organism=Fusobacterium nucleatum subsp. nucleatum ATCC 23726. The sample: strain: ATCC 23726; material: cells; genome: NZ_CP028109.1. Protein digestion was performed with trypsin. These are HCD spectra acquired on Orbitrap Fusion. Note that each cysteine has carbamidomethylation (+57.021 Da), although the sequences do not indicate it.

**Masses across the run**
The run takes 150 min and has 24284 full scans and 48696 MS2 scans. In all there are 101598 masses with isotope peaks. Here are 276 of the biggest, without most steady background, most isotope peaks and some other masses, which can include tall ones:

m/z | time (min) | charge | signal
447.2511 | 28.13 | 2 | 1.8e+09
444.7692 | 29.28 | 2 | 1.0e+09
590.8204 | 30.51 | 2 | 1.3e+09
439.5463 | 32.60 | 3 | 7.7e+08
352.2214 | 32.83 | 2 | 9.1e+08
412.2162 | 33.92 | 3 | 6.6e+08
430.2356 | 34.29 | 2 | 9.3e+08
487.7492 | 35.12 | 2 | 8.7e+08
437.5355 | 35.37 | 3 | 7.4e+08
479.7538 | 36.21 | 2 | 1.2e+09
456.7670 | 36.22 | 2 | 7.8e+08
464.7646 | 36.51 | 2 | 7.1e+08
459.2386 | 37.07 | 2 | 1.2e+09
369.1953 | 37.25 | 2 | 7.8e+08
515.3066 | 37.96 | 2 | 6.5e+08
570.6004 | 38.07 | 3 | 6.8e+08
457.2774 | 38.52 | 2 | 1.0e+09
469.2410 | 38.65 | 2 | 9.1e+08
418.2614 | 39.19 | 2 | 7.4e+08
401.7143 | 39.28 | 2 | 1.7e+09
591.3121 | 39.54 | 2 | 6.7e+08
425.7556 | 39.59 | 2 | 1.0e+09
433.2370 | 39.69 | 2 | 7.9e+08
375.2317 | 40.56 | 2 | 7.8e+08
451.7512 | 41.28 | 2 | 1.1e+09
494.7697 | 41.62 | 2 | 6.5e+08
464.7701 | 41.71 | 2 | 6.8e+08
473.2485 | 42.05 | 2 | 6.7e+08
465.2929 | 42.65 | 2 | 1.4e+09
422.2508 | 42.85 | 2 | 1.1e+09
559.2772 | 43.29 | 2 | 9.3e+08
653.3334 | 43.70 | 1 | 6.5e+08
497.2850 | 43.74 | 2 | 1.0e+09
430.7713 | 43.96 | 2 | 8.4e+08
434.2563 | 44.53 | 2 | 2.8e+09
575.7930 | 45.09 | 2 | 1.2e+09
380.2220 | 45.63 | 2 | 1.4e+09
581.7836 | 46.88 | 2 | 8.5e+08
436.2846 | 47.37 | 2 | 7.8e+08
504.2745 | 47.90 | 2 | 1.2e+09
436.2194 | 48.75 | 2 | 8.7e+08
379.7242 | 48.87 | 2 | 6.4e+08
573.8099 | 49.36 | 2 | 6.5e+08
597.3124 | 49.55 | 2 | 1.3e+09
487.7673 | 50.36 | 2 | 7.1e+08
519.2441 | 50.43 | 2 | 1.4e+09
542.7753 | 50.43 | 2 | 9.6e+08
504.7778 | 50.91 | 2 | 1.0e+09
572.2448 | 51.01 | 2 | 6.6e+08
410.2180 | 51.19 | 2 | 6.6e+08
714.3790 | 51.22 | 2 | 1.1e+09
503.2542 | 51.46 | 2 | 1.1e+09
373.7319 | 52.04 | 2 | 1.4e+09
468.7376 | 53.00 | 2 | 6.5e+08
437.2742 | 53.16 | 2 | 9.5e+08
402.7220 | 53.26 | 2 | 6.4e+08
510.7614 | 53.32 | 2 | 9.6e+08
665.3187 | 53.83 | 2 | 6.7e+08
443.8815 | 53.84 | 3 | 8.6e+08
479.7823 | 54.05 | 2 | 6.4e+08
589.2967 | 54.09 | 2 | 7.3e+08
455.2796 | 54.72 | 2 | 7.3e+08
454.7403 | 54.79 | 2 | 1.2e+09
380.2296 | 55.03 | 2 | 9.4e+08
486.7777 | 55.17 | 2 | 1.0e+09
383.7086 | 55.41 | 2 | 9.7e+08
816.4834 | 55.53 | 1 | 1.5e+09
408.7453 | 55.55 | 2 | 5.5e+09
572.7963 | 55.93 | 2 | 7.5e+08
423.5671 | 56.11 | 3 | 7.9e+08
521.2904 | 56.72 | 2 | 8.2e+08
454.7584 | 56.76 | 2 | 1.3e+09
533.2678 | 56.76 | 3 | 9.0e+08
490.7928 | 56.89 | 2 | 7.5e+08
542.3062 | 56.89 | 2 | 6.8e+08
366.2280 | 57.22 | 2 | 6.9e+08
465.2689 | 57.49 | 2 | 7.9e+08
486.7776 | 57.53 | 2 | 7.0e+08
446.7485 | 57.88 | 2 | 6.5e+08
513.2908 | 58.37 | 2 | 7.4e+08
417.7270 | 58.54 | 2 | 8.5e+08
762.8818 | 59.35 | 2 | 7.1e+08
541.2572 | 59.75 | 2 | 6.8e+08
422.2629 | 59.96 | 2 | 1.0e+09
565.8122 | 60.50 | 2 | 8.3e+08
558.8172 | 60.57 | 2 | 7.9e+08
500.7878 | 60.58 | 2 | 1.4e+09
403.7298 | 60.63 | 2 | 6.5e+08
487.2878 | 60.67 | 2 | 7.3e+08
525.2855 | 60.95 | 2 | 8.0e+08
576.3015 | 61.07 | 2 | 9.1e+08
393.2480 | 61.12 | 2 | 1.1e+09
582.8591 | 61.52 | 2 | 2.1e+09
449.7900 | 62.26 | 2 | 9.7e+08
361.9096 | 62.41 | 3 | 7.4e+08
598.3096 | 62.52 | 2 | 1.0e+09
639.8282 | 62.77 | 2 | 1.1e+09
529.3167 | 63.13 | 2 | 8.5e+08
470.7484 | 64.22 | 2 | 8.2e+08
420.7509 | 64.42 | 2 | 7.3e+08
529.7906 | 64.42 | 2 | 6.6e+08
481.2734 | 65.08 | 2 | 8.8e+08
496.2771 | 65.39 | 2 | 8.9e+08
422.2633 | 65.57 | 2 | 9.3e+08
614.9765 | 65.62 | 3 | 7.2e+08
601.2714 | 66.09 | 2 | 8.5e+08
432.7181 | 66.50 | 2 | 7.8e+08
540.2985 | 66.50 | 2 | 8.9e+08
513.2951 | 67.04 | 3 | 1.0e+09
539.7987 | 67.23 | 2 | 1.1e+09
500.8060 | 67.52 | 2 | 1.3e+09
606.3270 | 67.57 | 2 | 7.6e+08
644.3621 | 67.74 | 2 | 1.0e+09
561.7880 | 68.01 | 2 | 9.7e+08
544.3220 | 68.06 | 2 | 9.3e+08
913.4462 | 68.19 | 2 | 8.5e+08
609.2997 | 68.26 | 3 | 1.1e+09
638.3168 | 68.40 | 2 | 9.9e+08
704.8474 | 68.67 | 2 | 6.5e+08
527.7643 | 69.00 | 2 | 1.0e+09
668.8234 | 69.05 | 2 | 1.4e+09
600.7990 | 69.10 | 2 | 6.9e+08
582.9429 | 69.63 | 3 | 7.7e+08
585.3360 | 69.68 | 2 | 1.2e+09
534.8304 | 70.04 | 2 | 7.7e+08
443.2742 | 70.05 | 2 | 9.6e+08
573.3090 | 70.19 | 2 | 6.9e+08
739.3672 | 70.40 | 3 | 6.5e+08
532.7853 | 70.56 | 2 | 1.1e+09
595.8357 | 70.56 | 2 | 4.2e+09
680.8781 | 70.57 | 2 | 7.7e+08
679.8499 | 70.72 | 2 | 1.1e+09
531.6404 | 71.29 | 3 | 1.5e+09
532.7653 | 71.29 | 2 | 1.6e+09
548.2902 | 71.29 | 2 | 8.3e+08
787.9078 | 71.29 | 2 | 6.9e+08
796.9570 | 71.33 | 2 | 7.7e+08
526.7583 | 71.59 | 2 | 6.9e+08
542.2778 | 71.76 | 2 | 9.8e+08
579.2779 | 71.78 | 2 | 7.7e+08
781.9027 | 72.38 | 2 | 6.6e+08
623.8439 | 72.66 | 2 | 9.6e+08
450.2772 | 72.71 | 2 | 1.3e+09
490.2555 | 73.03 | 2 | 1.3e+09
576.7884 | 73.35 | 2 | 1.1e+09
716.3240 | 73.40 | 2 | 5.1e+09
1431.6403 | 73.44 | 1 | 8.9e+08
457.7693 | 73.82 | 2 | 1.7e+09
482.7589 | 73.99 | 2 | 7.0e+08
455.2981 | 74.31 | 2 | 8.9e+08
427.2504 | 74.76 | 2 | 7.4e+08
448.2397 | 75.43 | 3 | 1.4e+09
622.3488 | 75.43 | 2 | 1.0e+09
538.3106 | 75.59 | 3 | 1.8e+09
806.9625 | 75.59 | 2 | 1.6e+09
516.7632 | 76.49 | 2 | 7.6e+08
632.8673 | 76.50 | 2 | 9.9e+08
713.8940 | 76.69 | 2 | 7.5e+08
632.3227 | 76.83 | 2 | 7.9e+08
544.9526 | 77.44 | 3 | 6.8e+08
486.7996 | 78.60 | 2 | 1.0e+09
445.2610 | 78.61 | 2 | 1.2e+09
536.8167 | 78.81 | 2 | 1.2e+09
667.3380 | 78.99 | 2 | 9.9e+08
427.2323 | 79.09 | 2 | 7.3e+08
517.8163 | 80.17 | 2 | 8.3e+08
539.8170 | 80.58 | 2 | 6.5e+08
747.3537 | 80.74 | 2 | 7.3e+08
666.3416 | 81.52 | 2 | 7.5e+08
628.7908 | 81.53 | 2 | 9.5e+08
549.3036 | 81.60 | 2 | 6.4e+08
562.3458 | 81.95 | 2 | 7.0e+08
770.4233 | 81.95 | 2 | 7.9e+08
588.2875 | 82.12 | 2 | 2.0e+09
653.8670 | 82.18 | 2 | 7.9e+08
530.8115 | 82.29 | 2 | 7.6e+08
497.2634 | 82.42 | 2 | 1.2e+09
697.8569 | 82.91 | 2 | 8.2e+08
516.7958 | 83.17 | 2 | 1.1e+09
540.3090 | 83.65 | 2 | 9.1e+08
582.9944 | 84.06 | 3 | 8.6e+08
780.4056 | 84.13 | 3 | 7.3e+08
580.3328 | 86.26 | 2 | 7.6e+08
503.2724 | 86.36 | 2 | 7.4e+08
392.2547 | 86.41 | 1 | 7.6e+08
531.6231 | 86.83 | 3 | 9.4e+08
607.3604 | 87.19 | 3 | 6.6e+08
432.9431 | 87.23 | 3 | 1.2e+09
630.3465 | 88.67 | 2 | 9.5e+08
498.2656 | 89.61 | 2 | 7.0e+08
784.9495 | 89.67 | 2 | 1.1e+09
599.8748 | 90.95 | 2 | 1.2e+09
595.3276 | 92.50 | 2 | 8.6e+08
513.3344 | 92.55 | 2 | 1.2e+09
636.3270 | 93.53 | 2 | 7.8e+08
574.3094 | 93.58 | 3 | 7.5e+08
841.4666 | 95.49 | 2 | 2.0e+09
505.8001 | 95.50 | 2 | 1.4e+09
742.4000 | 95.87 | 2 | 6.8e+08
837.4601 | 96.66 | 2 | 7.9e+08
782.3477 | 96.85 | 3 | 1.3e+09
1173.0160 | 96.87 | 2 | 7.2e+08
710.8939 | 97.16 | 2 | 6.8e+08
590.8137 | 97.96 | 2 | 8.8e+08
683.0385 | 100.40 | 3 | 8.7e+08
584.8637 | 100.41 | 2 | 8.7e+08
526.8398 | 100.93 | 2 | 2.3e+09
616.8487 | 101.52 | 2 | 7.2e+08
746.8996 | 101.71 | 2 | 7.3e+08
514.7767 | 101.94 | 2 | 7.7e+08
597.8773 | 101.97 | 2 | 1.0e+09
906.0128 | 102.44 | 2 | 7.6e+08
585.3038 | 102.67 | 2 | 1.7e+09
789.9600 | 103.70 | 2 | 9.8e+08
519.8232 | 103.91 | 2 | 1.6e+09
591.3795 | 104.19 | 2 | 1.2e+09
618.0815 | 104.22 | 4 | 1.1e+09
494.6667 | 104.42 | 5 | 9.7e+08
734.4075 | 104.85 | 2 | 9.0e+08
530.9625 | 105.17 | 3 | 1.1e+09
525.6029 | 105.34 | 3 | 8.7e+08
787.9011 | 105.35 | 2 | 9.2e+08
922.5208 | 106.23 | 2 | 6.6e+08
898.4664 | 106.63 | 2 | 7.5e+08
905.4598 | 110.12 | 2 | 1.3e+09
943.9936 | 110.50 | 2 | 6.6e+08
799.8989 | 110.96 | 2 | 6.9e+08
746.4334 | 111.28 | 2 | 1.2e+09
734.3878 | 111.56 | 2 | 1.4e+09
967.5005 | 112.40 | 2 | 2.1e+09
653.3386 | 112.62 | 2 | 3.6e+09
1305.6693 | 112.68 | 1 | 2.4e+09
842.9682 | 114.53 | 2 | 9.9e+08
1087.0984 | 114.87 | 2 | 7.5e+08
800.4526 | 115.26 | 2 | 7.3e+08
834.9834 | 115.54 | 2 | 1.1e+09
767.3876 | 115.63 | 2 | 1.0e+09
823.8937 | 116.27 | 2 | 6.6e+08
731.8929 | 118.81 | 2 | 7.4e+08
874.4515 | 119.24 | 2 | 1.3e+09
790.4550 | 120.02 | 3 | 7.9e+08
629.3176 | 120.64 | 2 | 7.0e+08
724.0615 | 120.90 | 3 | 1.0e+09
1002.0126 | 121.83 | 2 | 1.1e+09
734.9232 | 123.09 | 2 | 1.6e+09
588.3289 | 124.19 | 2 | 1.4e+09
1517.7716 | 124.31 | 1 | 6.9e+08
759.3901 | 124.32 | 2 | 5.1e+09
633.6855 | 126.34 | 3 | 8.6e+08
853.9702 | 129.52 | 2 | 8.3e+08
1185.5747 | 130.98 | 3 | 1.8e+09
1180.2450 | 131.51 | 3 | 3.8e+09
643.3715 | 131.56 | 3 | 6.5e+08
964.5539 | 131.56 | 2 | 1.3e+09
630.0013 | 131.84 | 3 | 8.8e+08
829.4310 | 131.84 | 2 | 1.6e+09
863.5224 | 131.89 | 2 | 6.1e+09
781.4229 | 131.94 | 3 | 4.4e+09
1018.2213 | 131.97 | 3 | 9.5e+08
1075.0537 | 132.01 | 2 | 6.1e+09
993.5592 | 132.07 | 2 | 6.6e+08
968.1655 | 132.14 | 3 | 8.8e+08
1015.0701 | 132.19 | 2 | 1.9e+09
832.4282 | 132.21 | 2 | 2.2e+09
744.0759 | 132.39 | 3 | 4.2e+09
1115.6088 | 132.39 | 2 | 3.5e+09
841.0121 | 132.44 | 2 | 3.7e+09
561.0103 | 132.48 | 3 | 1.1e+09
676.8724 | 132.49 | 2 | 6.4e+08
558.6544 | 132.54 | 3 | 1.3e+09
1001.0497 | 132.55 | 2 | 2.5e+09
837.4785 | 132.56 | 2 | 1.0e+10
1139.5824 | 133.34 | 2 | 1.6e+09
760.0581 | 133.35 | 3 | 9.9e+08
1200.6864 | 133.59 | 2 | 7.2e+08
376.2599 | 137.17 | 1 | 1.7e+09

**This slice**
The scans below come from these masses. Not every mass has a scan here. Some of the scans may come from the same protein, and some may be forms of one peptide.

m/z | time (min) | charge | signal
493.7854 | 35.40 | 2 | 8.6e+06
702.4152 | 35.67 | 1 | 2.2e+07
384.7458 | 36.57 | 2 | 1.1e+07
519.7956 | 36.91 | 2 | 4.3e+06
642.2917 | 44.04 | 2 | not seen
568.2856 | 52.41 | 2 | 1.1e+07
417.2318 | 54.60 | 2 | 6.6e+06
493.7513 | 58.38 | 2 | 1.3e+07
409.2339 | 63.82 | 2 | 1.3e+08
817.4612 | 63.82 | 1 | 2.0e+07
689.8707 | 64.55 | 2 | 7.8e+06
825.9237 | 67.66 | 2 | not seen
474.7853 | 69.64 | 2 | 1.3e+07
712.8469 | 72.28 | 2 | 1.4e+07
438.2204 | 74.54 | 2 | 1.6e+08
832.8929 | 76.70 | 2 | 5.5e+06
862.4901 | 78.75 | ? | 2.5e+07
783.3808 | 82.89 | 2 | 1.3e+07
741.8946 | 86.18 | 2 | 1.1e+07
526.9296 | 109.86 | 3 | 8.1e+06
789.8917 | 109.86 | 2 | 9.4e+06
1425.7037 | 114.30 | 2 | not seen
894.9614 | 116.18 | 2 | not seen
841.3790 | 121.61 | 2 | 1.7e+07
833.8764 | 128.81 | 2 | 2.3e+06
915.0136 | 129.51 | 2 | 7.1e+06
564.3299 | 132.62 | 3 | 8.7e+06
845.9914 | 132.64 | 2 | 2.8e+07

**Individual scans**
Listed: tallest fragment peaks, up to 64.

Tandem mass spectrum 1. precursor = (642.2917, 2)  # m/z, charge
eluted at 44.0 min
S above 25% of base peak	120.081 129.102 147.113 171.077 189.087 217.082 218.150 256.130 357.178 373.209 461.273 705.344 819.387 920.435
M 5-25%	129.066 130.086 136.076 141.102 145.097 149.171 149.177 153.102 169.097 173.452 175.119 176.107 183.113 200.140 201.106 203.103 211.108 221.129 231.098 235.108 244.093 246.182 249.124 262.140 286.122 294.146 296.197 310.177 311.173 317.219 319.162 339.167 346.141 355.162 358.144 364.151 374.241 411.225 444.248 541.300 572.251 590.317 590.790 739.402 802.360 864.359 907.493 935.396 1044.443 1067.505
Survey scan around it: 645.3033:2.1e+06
Proposed peptide: TDFTNDESGVAK, confident, 99%
Fragment annotation: 120.081 is imm(F); 129.102 is y1-H2O; 130.086 is y1-NH3; 147.113 is y1; 189.087 is a2; 200.140 is y2-H2O; 217.082 is b2; 218.150 is y2; 221.129 is internal-FT-CO; 249.124 is internal-FT; 317.219 is y3; 346.141 is b3-H2O; 364.151 is b3; 374.241 is y4; 444.248 is y5-NH3; 461.273 is y5; 590.317 is y6; 705.344 is y7; 802.360 is y8-NH3; 819.387 is y8; 920.435 is y9; 1067.505 is y10

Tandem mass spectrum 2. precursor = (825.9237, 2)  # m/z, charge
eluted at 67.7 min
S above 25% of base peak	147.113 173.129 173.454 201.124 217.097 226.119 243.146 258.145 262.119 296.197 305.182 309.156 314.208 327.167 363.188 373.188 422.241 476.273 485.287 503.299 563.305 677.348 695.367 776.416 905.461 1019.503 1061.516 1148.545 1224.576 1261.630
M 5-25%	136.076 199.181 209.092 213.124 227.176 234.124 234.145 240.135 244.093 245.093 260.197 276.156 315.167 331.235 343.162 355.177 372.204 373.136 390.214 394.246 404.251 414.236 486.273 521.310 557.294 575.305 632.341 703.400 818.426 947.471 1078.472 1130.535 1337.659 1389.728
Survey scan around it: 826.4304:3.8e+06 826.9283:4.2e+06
Proposed peptide: FNKLENEVNSLSEK, confident, 99%
Fragment annotation: 147.113 is y1; 234.124 is a2; 243.146 is internal-NK; 244.093 is internal-EN; 245.093 is b2-NH3; 258.145 is y2-H2O; 262.119 is b2; 276.156 is y2; 315.167 is internal-NSL; 343.162 is internal-NEV; 363.188 is y3; 372.204 is b3-H2O; 373.136 is internal-ENE; 373.188 is b3-NH3; 390.214 is b3; 414.236 is internal-VNSL; 476.273 is y4; 485.287 is b4-H2O; 486.273 is b4-NH3; 503.299 is b4; 563.305 is y5; 632.341 is b5; 677.348 is y6; 695.367 is y12^2+; 776.416 is y7; 905.461 is y8; 1019.503 is y9; 1130.535 is y10-H2O; 1148.545 is y10; 1261.630 is y11; 1389.728 is y12
Likely also present: LSIIYNEDKEDAIK [z=2] - 201.124 is b2; 260.197 is y2; 314.208 is b3; 331.235 is y3; 575.305 is y5; 703.400 is y6; 818.426 is y7; 947.471 is y8; 1061.516 is y9; 1224.576 is y10; 1337.659 is y11

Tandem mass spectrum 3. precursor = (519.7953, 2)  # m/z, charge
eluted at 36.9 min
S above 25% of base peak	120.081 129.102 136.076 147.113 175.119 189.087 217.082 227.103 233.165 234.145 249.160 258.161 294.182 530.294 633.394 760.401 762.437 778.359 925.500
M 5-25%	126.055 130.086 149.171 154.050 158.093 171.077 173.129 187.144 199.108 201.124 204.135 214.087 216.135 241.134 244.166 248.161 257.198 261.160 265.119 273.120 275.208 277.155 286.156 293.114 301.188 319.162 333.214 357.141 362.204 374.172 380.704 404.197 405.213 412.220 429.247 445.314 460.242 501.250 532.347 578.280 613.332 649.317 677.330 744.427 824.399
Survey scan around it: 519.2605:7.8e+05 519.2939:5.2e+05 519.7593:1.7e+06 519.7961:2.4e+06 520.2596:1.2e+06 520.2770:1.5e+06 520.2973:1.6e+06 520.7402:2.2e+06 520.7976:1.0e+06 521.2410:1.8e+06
Proposed peptide: LYETSGLKK, confident, 99%
Fragment annotation: 129.102 is y1-H2O; 130.086 is y1-NH3; 136.076 is imm(Y); 147.113 is y1; 249.160 is a2; 257.198 is y2-H2O; 258.161 is y5-NH3^2+; 275.208 is y2; 277.155 is b2; 445.314 is y4; 532.347 is y5; 633.394 is y6; 744.427 is y7-H2O; 762.437 is y7; 925.500 is y8
Likely also present: SEFM(ox)TQGPK [z=2] - 217.082 is b2; 244.166 is y2; 301.188 is y3; 429.247 is y4; 530.294 is y5; 677.330 is y6; 824.399 is y7

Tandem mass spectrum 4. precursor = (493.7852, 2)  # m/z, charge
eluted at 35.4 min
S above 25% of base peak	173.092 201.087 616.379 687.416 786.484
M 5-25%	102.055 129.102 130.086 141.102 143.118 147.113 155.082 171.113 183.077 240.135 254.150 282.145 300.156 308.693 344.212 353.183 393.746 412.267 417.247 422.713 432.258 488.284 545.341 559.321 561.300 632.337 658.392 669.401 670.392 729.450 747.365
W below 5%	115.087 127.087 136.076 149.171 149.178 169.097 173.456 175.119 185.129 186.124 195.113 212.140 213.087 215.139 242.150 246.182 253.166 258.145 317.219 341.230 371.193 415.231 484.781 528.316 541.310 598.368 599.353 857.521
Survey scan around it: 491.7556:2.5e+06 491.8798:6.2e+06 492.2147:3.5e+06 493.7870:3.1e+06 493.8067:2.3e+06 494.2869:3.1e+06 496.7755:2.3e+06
Proposed peptide: EAVAALREK, confident, 99%
Fragment annotation: 102.055 is a1; 129.102 is y1-H2O; 130.086 is y1-NH3; 143.118 is internal-AV-CO; 147.113 is y1; 171.113 is internal-AV; 173.092 is a2; 183.077 is b2-H2O; 185.129 is internal-AL; 201.087 is b2; 242.150 is internal-AVA; 258.145 is y2-H2O; 282.145 is b3-H2O; 300.156 is b3; 308.693 is y5^2+; 341.230 is internal-ALR; 344.212 is y6^2+; 353.183 is b4-H2O; 371.193 is b4; 393.746 is y7^2+; 412.267 is internal-AALR; 415.231 is y3-NH3; 432.258 is y3; 484.781 is precursor-H2O^2+; 528.316 is y4-NH3; 545.341 is y4; 598.368 is y5-H2O; 599.353 is y5-NH3; 616.379 is y5; 669.401 is y6-H2O; 670.392 is y6-NH3; 687.416 is y6; 786.484 is y7; 857.521 is y8

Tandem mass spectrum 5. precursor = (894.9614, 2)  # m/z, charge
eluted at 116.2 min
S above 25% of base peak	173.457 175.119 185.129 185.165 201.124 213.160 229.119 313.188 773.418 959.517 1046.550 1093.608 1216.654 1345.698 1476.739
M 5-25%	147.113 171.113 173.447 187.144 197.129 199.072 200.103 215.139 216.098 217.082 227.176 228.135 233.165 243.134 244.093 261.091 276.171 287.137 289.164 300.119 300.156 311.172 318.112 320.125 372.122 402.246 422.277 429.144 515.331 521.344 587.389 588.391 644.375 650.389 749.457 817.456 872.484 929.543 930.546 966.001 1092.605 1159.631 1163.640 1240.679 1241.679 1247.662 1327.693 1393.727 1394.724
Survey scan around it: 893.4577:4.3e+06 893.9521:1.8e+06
Proposed peptide: IAQMEGLSSVEELLNR, confident, 99%
Fragment annotation: 171.113 is internal-GL; 175.119 is y1; 185.129 is b2; 200.103 is internal-AQ; 201.124 is internal-LS; 215.139 is internal-EL-CO; 227.176 is internal-LL; 228.135 is internal-LN; 229.119 is internal-VE; 243.134 is internal-EL; 261.091 is internal-ME; 289.164 is y2; 300.156 is internal-EGL; 313.188 is b3; 318.112 is internal-MEG; 402.246 is y3; 515.331 is y4; 644.375 is y5; 773.418 is y6; 872.484 is y7; 959.517 is y8; 1046.550 is y9; 1159.631 is y10; 1216.654 is y11; 1327.693 is y12-H2O; 1345.698 is y12; 1476.739 is y13

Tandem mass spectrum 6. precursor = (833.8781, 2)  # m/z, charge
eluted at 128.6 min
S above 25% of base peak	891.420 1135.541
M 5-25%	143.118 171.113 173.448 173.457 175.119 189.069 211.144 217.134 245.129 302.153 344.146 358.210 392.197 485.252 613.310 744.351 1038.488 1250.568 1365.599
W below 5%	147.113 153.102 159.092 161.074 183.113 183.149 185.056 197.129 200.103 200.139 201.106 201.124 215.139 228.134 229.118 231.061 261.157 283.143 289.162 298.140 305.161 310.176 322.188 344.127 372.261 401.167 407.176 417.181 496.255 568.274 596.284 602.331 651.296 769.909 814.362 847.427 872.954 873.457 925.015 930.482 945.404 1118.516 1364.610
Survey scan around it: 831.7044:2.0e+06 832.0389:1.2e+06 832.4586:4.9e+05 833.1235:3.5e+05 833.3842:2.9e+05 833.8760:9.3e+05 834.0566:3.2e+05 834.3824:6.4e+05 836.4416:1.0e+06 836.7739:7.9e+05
Proposed peptide: MGLN(deam)DPFFMQYFR, fairly confident, 95%
Fragment annotation: 143.118 is internal-GL-CO; 161.074 is a2; 171.113 is internal-GL; 175.119 is y1; 189.069 is b2; 201.124 is internal-LN(deam)-CO; 217.134 is internal-PF-CO; 229.118 is internal-LN(deam); 231.061 is internal-N(deam)D; 245.129 is internal-PF; 302.153 is b3; 305.161 is y2-NH3; 322.188 is y2; 344.146 is internal-LN(deam)D; 392.197 is internal-PFF; 401.167 is internal-GLN(deam)D; 407.176 is internal-FMQ; 417.181 is b4; 485.252 is y3; 568.274 is y8^2+; 596.284 is y4-NH3; 613.310 is y4; 651.296 is internal-PFFMQ; 744.351 is y5; 814.362 is internal-PFFMQY; 891.420 is y6; 1038.488 is y7; 1118.516 is y8-NH3; 1135.541 is y8; 1250.568 is y9; 1365.599 is y10

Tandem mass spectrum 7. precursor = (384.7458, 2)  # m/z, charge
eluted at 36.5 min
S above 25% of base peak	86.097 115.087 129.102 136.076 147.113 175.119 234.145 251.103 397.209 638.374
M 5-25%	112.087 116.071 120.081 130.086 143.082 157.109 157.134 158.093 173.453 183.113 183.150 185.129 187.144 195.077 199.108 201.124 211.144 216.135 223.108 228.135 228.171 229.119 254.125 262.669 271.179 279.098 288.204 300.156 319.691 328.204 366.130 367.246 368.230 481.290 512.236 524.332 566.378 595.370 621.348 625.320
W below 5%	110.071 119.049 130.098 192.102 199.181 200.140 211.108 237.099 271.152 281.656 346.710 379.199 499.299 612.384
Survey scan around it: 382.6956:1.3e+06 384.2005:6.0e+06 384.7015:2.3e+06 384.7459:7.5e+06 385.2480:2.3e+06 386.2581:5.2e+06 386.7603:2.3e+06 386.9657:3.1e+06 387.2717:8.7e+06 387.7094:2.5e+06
Proposed peptide: none found

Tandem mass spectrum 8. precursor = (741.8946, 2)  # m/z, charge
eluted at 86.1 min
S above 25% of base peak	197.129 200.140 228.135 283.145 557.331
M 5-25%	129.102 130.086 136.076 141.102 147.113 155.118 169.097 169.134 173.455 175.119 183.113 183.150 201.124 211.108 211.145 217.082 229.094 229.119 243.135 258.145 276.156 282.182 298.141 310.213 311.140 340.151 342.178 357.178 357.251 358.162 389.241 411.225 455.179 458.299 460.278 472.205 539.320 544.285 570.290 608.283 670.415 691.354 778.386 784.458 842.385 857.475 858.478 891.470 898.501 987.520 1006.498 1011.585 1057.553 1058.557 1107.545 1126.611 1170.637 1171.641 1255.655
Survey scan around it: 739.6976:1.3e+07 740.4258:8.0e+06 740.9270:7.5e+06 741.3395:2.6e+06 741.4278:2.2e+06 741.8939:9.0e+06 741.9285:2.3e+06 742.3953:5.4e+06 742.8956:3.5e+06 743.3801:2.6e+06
Proposed peptide: NLEDINNLPALEK, confident, 99%
Fragment annotation: 129.102 is y1-H2O; 130.086 is y1-NH3; 141.102 is internal-PA-CO; 147.113 is y1; 169.097 is internal-PA; 200.140 is a2; 201.124 is internal-DI-CO; 211.108 is b2-NH3; 228.135 is b2; 229.094 is internal-NN; 229.119 is internal-DI; 243.135 is internal-LE; 258.145 is y2-H2O; 276.156 is y2; 282.182 is internal-LPA; 340.151 is b3-NH3; 342.178 is internal-INN; 357.178 is b3; 358.162 is internal-LED; 389.241 is y3; 411.225 is internal-PALE; 455.179 is b4-NH3; 460.278 is y4; 472.205 is b4; 539.320 is y5-H2O; 557.331 is y5; 670.415 is y6; 784.458 is y7; 898.501 is y8; 1011.585 is y9; 1126.611 is y10; 1255.655 is y11
Likely also present: IPVIAEGNIDTPLK [z=2] - 211.145 is b2; 310.213 is b3; 357.251 is y3; 458.299 is y4; 857.475 is y8; 1057.553 is y10; 1170.637 is y11

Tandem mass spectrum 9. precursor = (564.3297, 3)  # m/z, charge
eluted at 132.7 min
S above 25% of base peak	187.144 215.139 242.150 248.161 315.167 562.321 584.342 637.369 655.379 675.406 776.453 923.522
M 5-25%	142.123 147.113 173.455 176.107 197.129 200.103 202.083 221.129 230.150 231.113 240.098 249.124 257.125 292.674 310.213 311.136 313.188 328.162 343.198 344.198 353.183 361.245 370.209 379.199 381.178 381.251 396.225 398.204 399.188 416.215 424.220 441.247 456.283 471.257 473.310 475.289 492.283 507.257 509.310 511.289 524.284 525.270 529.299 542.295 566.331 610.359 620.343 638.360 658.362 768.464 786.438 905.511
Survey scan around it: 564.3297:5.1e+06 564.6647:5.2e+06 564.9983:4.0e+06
Proposed peptide: LTLQQAIFTISNLTK, confident, 99%
Fragment annotation: 147.113 is y1; 187.144 is a2; 197.129 is b2-H2O; 200.103 is internal-QA; 202.083 is internal-SN; 215.139 is b2; 221.129 is internal-FT-CO; 230.150 is y2-H2O; 231.113 is internal-FT-H2O; 242.150 is internal-LQ; 248.161 is y2; 249.124 is internal-FT; 257.125 is internal-QQ; 310.213 is b3-H2O; 313.188 is internal-QAI; 315.167 is internal-ISN; 328.162 is internal-QQA; 343.198 is internal-TLQ; 361.245 is y3; 370.209 is internal-LQQ; 416.215 is internal-TISN; 441.247 is internal-LQQA; 456.283 is b4; 471.257 is internal-TLQQ; 475.289 is y4; 562.321 is y5; 566.331 is b5-H2O; 584.342 is b5; 637.369 is b6-H2O; 655.379 is b6; 675.406 is y6; 768.464 is b7; 776.453 is y7; 905.511 is y8-H2O; 923.522 is y8

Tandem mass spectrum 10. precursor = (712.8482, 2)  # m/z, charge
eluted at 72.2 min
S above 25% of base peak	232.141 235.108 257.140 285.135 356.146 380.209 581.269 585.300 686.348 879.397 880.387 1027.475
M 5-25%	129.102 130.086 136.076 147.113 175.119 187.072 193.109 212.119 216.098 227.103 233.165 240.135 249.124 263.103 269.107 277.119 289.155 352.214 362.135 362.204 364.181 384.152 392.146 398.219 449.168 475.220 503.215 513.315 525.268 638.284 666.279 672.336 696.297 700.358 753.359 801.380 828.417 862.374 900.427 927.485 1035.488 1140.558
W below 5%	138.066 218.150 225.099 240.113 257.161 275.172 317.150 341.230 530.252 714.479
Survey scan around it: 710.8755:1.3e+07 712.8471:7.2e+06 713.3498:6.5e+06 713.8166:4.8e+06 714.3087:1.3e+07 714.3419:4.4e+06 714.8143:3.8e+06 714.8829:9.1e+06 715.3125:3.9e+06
Proposed peptide: HFIPEEFYSQK, confident, 99%
Fragment annotation: 129.102 is y1-H2O; 130.086 is y1-NH3; 136.076 is imm(Y); 147.113 is y1; 257.140 is a2; 257.161 is y2-H2O; 275.172 is y2; 285.135 is b2; 356.146 is internal-PEE; 362.204 is y3; 380.209 is b3-H2O; 398.219 is b3; 503.215 is internal-PEEF; 525.268 is y4; 666.279 is internal-PEEFY; 672.336 is y5; 753.359 is b6; 801.380 is y6; 900.427 is b7; 1027.475 is y8; 1140.558 is y9

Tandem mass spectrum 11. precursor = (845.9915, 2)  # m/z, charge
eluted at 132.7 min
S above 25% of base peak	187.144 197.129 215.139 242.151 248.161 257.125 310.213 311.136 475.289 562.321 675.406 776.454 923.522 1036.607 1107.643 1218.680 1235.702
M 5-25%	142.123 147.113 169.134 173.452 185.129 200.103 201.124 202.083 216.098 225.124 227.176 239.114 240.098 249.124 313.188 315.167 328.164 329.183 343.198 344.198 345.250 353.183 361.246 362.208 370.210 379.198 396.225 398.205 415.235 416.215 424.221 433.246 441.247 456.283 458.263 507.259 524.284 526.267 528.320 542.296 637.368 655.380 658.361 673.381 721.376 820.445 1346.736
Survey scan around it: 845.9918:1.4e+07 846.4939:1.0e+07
The same neutral mass as scan 9, in a different charge state and at about the same time. Recurring here: that scan's y1, y2, y3, y4, y5, y6, y7 and y8.
Proposed peptide: LTLQQAIFTISNLTK, confident, 99%
Fragment annotation: 147.113 is y1; 185.129 is internal-AI; 187.144 is a2; 197.129 is b2-H2O; 200.103 is internal-QA; 201.124 is internal-IS; 202.083 is internal-SN; 215.139 is b2; 242.151 is internal-LQ; 248.161 is y2; 249.124 is internal-FT; 257.125 is internal-QQ; 310.213 is b3-H2O; 313.188 is internal-QAI; 315.167 is internal-ISN; 328.164 is internal-QQA; 329.183 is internal-NLT; 343.198 is internal-TLQ; 344.198 is internal-IFT-H2O; 361.246 is y3; 362.208 is internal-IFT; 370.210 is internal-LQQ; 416.215 is internal-TISN; 433.246 is internal-AIFT; 441.247 is internal-LQQA; 456.283 is b4; 458.263 is y4-NH3; 475.289 is y4; 562.321 is y5; 637.368 is b6-H2O; 655.380 is b6; 673.381 is y12-H2O^2+; 675.406 is y6; 776.454 is y7; 923.522 is y8; 1036.607 is y9; 1107.643 is y10; 1218.680 is y11-NH3; 1235.702 is y11; 1346.736 is y12-NH3

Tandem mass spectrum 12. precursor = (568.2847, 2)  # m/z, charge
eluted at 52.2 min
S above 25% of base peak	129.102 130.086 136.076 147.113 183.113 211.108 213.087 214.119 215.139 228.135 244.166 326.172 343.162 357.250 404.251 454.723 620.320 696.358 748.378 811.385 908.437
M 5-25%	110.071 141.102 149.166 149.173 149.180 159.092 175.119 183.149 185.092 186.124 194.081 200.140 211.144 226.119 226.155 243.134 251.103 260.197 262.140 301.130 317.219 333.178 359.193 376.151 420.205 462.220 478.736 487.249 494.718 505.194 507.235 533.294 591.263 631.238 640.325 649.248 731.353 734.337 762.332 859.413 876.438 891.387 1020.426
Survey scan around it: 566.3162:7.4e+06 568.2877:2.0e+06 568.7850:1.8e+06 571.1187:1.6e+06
Proposed peptide: LNPDYESGIK, confident, 99%
Fragment annotation: 129.102 is y1-H2O; 130.086 is y1-NH3; 136.076 is imm(Y); 147.113 is y1; 200.140 is a2; 211.108 is b2-NH3; 228.135 is b2; 260.197 is y2; 317.219 is y3; 376.151 is internal-PDY; 404.251 is y4; 454.723 is y8^2+; 505.194 is internal-PDYE; 533.294 is y5; 649.248 is internal-PDYESG; 696.358 is y6; 811.385 is y7; 908.437 is y8
Likely also present: IENWEEADK [z=2] - 243.134 is b2; 262.140 is y2; 333.178 is y3; 462.220 is y4; 591.263 is y5; 891.387 is y7; 1020.426 is y8

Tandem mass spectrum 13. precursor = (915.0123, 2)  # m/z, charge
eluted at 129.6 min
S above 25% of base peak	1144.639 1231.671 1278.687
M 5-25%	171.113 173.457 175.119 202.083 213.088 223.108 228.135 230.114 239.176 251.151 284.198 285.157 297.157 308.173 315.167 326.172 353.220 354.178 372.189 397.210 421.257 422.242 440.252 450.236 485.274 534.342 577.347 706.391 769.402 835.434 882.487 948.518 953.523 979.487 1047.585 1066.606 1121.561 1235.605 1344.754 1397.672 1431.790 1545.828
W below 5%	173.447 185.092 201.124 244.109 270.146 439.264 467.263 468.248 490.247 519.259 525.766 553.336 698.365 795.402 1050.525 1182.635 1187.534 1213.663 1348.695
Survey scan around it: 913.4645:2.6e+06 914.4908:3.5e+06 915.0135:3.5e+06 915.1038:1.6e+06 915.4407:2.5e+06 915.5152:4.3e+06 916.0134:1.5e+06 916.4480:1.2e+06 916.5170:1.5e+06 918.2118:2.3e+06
Proposed peptide: IGLNSLSPVLEEAAFLR, confident, 99%
Fragment annotation: 171.113 is b2; 175.119 is y1; 185.092 is internal-SP; 201.124 is internal-SL; 202.083 is internal-NS; 228.135 is internal-LN; 284.198 is b3; 285.157 is internal-GLN; 297.157 is internal-LNS-H2O; 315.167 is internal-LNS; 372.189 is internal-GLNS; 467.263 is b5-H2O; 468.248 is b5-NH3; 485.274 is b5; 577.347 is y5; 706.391 is y6; 835.434 is y7; 948.518 is y8; 1047.585 is y9; 1144.639 is y10; 1213.663 is y11-H2O; 1231.671 is y11; 1344.754 is y12; 1431.790 is y13; 1545.828 is y14

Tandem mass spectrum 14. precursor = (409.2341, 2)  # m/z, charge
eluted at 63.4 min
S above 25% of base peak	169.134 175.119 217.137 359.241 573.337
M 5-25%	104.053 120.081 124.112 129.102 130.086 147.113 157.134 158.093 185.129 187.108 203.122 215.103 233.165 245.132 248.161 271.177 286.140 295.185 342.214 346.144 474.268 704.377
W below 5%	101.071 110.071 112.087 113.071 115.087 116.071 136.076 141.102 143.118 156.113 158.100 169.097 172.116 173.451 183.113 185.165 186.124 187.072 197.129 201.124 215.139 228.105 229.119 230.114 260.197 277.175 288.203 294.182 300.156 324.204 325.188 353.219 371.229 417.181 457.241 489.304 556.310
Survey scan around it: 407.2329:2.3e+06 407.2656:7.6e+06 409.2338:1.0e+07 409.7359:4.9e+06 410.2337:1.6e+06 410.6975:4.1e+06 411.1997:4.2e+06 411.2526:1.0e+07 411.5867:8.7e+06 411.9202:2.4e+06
Proposed peptide: LMVDAIR, confident, 99%
Fragment annotation: 104.053 is imm(M); 112.087 is imm(R-NH3); 157.134 is internal-AI-CO; 158.093 is y1-NH3; 175.119 is y1; 185.129 is internal-AI; 187.072 is internal-DA; 187.108 is internal-VD-CO; 215.103 is internal-VD; 217.137 is a2; 245.132 is b2; 271.177 is y2-NH3; 286.140 is internal-VDA; 288.203 is y2; 300.156 is internal-DAI; 342.214 is y3-NH3; 346.144 is internal-MVD; 359.241 is y3; 417.181 is internal-MVDA; 457.241 is y4-NH3; 474.268 is y4; 556.310 is y5-NH3; 573.337 is y5; 704.377 is y6

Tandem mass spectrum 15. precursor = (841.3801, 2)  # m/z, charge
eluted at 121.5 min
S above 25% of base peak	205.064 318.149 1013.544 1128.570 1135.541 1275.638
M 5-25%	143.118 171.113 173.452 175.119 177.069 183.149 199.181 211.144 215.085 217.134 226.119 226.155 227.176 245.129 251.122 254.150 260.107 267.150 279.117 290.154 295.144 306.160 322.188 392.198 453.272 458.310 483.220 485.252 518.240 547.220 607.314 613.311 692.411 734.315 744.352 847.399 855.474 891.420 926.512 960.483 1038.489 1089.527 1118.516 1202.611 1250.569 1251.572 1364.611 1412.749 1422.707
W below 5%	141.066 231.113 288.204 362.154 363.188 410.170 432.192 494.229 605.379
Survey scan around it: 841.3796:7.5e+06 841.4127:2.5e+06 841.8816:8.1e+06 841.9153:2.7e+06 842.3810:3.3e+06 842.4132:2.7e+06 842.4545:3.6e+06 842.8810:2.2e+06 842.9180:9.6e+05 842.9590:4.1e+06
Relative to scan 6, this peptide measures about 15.00 Da heavier. Shared peaks include that scan's y2, y3, y4, y5, y6, y7, y8 and y9. Moved by the same mass: that scan's b4 to 432.192.
Proposed peptide: M(ox)GLNDPFFMQYFR, confident, 99%
Fragment annotation: 141.066 is b2-CH4SO; 175.119 is y1; 177.069 is a2; 205.064 is b2; 254.150 is b3-CH4SO; 290.154 is a3; 318.149 is b3; 322.188 is y2; 392.198 is internal-PFF; 432.192 is b4; 483.220 is b5-CH4SO; 485.252 is y3; 547.220 is b5; 613.311 is y4; 744.352 is y5; 891.420 is y6; 1038.489 is y7; 1118.516 is y8-NH3; 1135.541 is y8; 1250.569 is y9; 1251.572 is y9 isotope; 1364.611 is y10

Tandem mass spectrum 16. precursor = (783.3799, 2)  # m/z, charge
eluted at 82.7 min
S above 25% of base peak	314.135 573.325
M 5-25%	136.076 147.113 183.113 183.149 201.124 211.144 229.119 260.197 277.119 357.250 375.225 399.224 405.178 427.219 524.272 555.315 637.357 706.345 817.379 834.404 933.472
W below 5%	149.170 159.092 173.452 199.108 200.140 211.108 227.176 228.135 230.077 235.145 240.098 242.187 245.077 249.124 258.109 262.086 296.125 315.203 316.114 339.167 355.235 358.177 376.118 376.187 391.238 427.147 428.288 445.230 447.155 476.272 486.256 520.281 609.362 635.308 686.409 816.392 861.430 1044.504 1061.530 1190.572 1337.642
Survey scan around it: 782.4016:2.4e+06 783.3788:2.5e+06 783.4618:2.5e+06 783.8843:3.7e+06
Proposed peptide: EVFEQVQADEMLK, confident, 99%
Fragment annotation: 147.113 is y1; 201.124 is a2; 211.108 is b2-H2O; 229.119 is b2; 242.187 is y2-H2O; 260.197 is y2; 316.114 is internal-ADE; 358.177 is b3-H2O; 376.118 is internal-DEM; 376.187 is b3; 391.238 is y3; 405.178 is internal-FEQ; 447.155 is internal-ADEM; 520.281 is y4; 635.308 is y5; 706.345 is y6; 816.392 is y7-H2O; 817.379 is y7-NH3; 834.404 is y7; 933.472 is y8; 1044.504 is y9-NH3; 1061.530 is y9; 1190.572 is y10; 1337.642 is y11

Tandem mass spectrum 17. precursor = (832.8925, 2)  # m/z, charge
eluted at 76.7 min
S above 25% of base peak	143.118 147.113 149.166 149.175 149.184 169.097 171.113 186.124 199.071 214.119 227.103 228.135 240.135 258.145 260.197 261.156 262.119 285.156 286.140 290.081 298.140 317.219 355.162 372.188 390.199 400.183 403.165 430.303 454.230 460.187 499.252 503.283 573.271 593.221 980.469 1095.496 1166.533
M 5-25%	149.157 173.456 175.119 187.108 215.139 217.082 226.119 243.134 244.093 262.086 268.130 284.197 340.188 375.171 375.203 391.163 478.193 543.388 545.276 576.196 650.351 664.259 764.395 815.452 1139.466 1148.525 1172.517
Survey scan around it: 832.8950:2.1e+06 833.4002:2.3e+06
Proposed peptide: DGINVAN(deam)SENFIENK, confident, 99%
Fragment annotation: 147.113 is y1; 258.145 is a3; 261.156 is y2; 268.130 is b3-H2O; 285.156 is internal-GIN; 286.140 is b3; 372.188 is y3-H2O; 375.203 is internal-NFI; 390.199 is y3; 391.163 is internal-ENF; 400.183 is b4; 478.193 is internal-SENF; 499.252 is b5; 503.283 is y4; 650.351 is y5; 764.395 is y6; 980.469 is y8; 1095.496 is y9; 1148.525 is y10-H2O; 1166.533 is y10

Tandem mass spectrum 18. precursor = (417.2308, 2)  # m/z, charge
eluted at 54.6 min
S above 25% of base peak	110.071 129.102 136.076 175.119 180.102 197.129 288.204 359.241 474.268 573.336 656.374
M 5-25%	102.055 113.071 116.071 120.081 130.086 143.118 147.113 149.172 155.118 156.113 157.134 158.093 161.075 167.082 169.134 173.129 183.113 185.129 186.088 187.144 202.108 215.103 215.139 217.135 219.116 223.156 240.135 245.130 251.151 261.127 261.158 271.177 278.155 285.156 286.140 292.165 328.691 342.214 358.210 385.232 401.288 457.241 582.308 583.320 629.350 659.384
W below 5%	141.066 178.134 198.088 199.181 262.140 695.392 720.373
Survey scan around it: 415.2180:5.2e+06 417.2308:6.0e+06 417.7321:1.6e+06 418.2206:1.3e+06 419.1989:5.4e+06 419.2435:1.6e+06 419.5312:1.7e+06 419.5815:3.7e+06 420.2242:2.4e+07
Relative to scan 14, this peptide measures about 15.99 Da heavier. Shared peaks include that scan's y1, y2, y3, y4 and y5. Moved by the same mass: scan 14's b2 to 261.127, y6 to 720.373.
Proposed peptide: LM(ox)VDAIR, confident, 99%
Fragment annotation: 158.093 is y1-NH3; 175.119 is y1; 197.129 is b2-CH4SO; 261.127 is b2; 271.177 is y2-NH3; 286.140 is internal-VDA; 288.204 is y2; 342.214 is y3-NH3; 359.241 is y3; 385.232 is precursor-CH4SO^2+; 457.241 is y4-NH3; 474.268 is y4; 573.336 is y5; 656.374 is y6-CH4SO; 720.373 is y6

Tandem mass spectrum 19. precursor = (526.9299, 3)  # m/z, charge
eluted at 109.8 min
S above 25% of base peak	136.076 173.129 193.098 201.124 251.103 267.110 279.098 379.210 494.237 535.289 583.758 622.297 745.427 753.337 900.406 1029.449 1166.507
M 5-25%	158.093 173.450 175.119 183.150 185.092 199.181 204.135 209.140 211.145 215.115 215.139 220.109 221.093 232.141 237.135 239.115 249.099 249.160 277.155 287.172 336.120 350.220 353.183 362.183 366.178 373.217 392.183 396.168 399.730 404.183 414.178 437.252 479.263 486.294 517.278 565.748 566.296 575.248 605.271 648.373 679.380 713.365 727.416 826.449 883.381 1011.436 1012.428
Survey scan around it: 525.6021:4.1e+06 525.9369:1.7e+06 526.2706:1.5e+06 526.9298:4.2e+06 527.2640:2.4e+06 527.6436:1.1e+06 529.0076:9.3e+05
Proposed peptide: LSLVHEFMQDFGR, confident, 99%
Fragment annotation: 158.093 is y1-NH3; 173.129 is a2; 175.119 is y1; 201.124 is b2; 209.140 is internal-VH-CO; 215.115 is y2-NH3; 232.141 is y2; 237.135 is internal-VH; 239.115 is internal-HE-CO; 249.099 is internal-HE-H2O; 267.110 is internal-HE; 350.220 is internal-LVH; 362.183 is y3-NH3; 366.178 is internal-VHE; 379.210 is y3; 396.168 is internal-HEF-H2O; 414.178 is internal-HEF; 437.252 is internal-SLVH; 479.263 is internal-LVHE; 494.237 is y4; 575.248 is y9-NH3^2+; 583.758 is y9^2+; 605.271 is y5-NH3; 622.297 is y5; 679.380 is b6; 753.337 is y6; 826.449 is b7; 883.381 is y7-NH3; 900.406 is y7; 1011.436 is y8-H2O; 1012.428 is y8-NH3; 1029.449 is y8; 1166.507 is y9

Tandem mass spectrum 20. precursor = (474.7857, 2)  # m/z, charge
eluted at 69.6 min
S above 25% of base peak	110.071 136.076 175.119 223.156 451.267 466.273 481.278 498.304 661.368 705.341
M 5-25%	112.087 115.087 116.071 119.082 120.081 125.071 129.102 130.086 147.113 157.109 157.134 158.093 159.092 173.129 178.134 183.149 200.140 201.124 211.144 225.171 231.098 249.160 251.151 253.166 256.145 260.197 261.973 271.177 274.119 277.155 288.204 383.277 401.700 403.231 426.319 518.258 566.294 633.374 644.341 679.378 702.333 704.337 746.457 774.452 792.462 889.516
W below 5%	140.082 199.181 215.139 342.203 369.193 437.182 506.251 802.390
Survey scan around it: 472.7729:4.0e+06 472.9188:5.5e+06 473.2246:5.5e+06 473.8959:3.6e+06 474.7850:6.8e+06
Proposed peptide: RLLDYIR, confident, 99%
Fragment annotation: 112.087 is imm(R-NH3); 136.076 is imm(Y); 157.109 is y1-H2O; 158.093 is y1-NH3; 175.119 is y1; 249.160 is internal-YI-CO; 253.166 is b2-NH3; 271.177 is y2-NH3; 277.155 is internal-YI; 288.204 is y2; 342.203 is internal-LLD; 383.277 is b3; 451.267 is y3; 466.273 is precursor-NH3^2+; 481.278 is b4-NH3; 498.304 is b4; 566.294 is y4; 633.374 is a5; 644.341 is b5-NH3; 661.368 is b5; 679.378 is y5; 746.457 is a6; 774.452 is b6; 792.462 is y6

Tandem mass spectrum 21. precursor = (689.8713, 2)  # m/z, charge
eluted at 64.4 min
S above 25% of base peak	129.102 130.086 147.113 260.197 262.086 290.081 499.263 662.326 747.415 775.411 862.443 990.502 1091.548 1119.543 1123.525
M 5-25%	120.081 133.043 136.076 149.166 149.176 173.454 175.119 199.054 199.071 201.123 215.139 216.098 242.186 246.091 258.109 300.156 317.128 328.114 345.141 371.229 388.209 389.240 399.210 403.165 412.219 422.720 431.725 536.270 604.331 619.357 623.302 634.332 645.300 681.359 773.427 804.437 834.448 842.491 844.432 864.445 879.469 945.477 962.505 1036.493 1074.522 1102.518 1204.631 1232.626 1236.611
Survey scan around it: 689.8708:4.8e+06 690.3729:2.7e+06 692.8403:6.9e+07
Proposed peptide: RGGVEYISQELK, confident, 99%
Fragment annotation: 129.102 is y1-H2O; 130.086 is y1-NH3; 136.076 is imm(Y); 147.113 is y1; 201.123 is internal-IS; 216.098 is internal-SQ; 242.186 is y2-H2O; 258.109 is internal-QE; 260.197 is y2; 345.141 is internal-SQE; 371.229 is y3-H2O; 388.209 is b7^2+; 389.240 is y3; 422.720 is b8-H2O^2+; 431.725 is b8^2+; 499.263 is b5; 604.331 is y5; 634.332 is a6; 645.300 is b6-NH3; 662.326 is b6; 681.359 is precursor-NH3^2+; 747.415 is a7; 775.411 is b7; 834.448 is a8; 844.432 is b8-H2O; 862.443 is b8; 962.505 is a9; 990.502 is b9; 1091.548 is a10; 1102.518 is b10-NH3; 1119.543 is b10; 1204.631 is y11-H2O; 1232.626 is b11

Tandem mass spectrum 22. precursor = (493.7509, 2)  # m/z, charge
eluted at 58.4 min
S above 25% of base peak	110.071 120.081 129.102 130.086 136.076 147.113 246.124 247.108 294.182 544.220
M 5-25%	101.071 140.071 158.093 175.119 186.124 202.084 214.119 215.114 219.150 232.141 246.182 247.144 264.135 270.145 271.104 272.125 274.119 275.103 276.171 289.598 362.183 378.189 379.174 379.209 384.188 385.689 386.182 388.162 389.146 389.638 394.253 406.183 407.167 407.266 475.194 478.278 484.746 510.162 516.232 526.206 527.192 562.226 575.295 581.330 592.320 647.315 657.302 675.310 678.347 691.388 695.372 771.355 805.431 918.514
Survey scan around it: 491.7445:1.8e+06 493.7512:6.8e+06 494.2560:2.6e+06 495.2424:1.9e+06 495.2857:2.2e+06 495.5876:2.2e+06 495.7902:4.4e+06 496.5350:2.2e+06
Proposed peptide: QYNSSIFK, confident, 99%
Fragment annotation: 101.071 is a1; 120.081 is imm(F); 129.102 is y1-H2O; 130.086 is y1-NH3; 136.076 is imm(Y); 147.113 is y1; 202.084 is internal-NS; 264.135 is a2; 274.119 is b2-H2O; 275.103 is b2-NH3; 276.171 is y2-H2O; 294.182 is y2; 388.162 is b3-H2O; 389.146 is b3-NH3; 407.266 is y3; 475.194 is b4-H2O; 484.746 is precursor-H2O^2+; 562.226 is b5-H2O; 581.330 is y5; 675.310 is b6-H2O; 678.347 is y6-NH3; 695.372 is y6

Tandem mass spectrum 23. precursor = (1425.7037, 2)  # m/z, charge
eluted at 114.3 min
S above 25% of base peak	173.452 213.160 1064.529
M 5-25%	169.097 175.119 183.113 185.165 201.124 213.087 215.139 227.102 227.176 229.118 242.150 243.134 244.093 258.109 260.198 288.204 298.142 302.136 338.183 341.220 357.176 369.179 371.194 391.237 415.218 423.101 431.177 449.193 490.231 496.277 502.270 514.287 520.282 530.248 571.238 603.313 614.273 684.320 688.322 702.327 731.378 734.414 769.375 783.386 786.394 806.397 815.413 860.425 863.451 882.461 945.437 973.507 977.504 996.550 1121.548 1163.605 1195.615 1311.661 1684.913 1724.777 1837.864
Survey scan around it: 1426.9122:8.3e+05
Proposed peptide: LVVSDLDGTLLNDDSEVSNETIEMIK selected as M+1, tentative, 50%; else LVVSDLDGTLLN(deam)DDSEVSNETIEMIK, tentative, 40%
Deamidation and a 13C precursor both add about 1 Da.
Fragment annotation (first sequence): 185.165 is a2; 213.160 is b2; 260.198 is y2; 302.136 is internal-VSD; 341.220 is internal-LLN; 391.237 is y3; 415.218 is internal-VSDL; 431.177 is internal-SDLD; 496.277 is b5-H2O; 502.270 is y4-H2O; 514.287 is b5; 520.282 is y4; 734.414 is y6; 863.451 is y7; 882.461 is b9-H2O; 977.504 is y8; 1064.529 is y9; 1163.605 is y10

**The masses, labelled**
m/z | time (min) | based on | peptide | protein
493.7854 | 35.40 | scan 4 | EAVAALREK | gsiC
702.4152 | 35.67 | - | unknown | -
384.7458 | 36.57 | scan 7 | unknown | -
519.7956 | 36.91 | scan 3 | LYETSGLKK | RCK N-terminal domain-containing protein (D5RBL8)
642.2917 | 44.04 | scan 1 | TDFTNDESGVAK | Cof-like hydrolase (D5RDK5)
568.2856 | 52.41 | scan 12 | LNPDYESGIK | Uncharacterized protein (D5RBD3)
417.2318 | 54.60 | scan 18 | LM(ox)VDAIR | gsiC
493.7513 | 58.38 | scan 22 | QYNSSIFK | Uncharacterized protein (D5RBD3)
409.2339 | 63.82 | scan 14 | LMVDAIR | gsiC
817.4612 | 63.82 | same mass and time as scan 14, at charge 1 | LMVDAIR | gsiC
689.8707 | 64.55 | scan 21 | RGGVEYISQELK | Cof-like hydrolase (D5RDK5)
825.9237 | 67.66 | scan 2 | FNKLENEVNSLSEK | Uncharacterized protein (D5RAK8)
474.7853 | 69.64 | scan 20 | RLLDYIR | Uncharacterized protein (D5RAK8)
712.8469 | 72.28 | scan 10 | HFIPEEFYSQK | Uncharacterized protein (D5RBD3)
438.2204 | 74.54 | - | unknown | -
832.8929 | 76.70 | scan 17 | DGINVAN(deam)SENFIENK | Uncharacterized protein (D5RAK8)
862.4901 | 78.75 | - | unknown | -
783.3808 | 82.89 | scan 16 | EVFEQVQADEMLK | Uncharacterized protein (D5RAK8)
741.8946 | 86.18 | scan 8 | NLEDINNLPALEK | Cof-like hydrolase (D5RDK5)
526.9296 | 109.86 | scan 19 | LSLVHEFMQDFGR | Uncharacterized protein (D5RBD3)
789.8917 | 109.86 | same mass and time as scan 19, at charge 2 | LSLVHEFMQDFGR | Uncharacterized protein (D5RBD3)
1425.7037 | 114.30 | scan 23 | LVVSDLDGTLLNDDSEVSNETIEMIK selected as M+1 (uncertain) | Cof-like hydrolase (D5RDK5)
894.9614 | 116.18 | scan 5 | IAQMEGLSSVEELLNR | RCK N-terminal domain-containing protein (D5RBL8)
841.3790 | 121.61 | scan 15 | M(ox)GLNDPFFMQYFR | gsiC
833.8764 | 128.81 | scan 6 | MGLN(deam)DPFFMQYFR | gsiC
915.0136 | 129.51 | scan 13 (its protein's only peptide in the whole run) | IGLNSLSPVLEEAAFLR | whiA (rests on one peptide)
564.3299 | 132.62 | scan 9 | LTLQQAIFTISNLTK | Uncharacterized protein (D5RAK8)
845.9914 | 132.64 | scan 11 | LTLQQAIFTISNLTK | Uncharacterized protein (D5RAK8)

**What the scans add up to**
- Scans 1, 8, 21 and 23: 4 peptides of Cof-like hydrolase (HMPREF0397_1290, D5RDK5). These scans cover residues 4-29, 135-147, 193-204 and 246-257 of its 265 residues.
- Scans 2, 9, 11, 16, 17 and 20: 5 peptides of Uncharacterized protein (HMPREF0397_0243, D5RAK8). These scans cover residues 3-17, 21-27, 40-52, 69-83 and 134-147 of its 166 residues.
- Scans 3 and 5: 2 peptides of RCK N-terminal domain-containing protein (HMPREF0397_0603, D5RBL8). These scans cover residues 266-274 and 517-532 of its 618 residues.
- Scans 4, 6, 14, 15 and 18: 3 peptides of ABC transporter, permease protein (gsiC, D5RBV2). These scans cover residues 46-67 and 261-267 of its 308 residues.
- Scans 10, 12, 19 and 22: 4 peptides of Uncharacterized protein (HMPREF0397_0518, D5RBD3). These scans cover residues 77-89, 104-111, 152-162 and 180-189 of its 195 residues.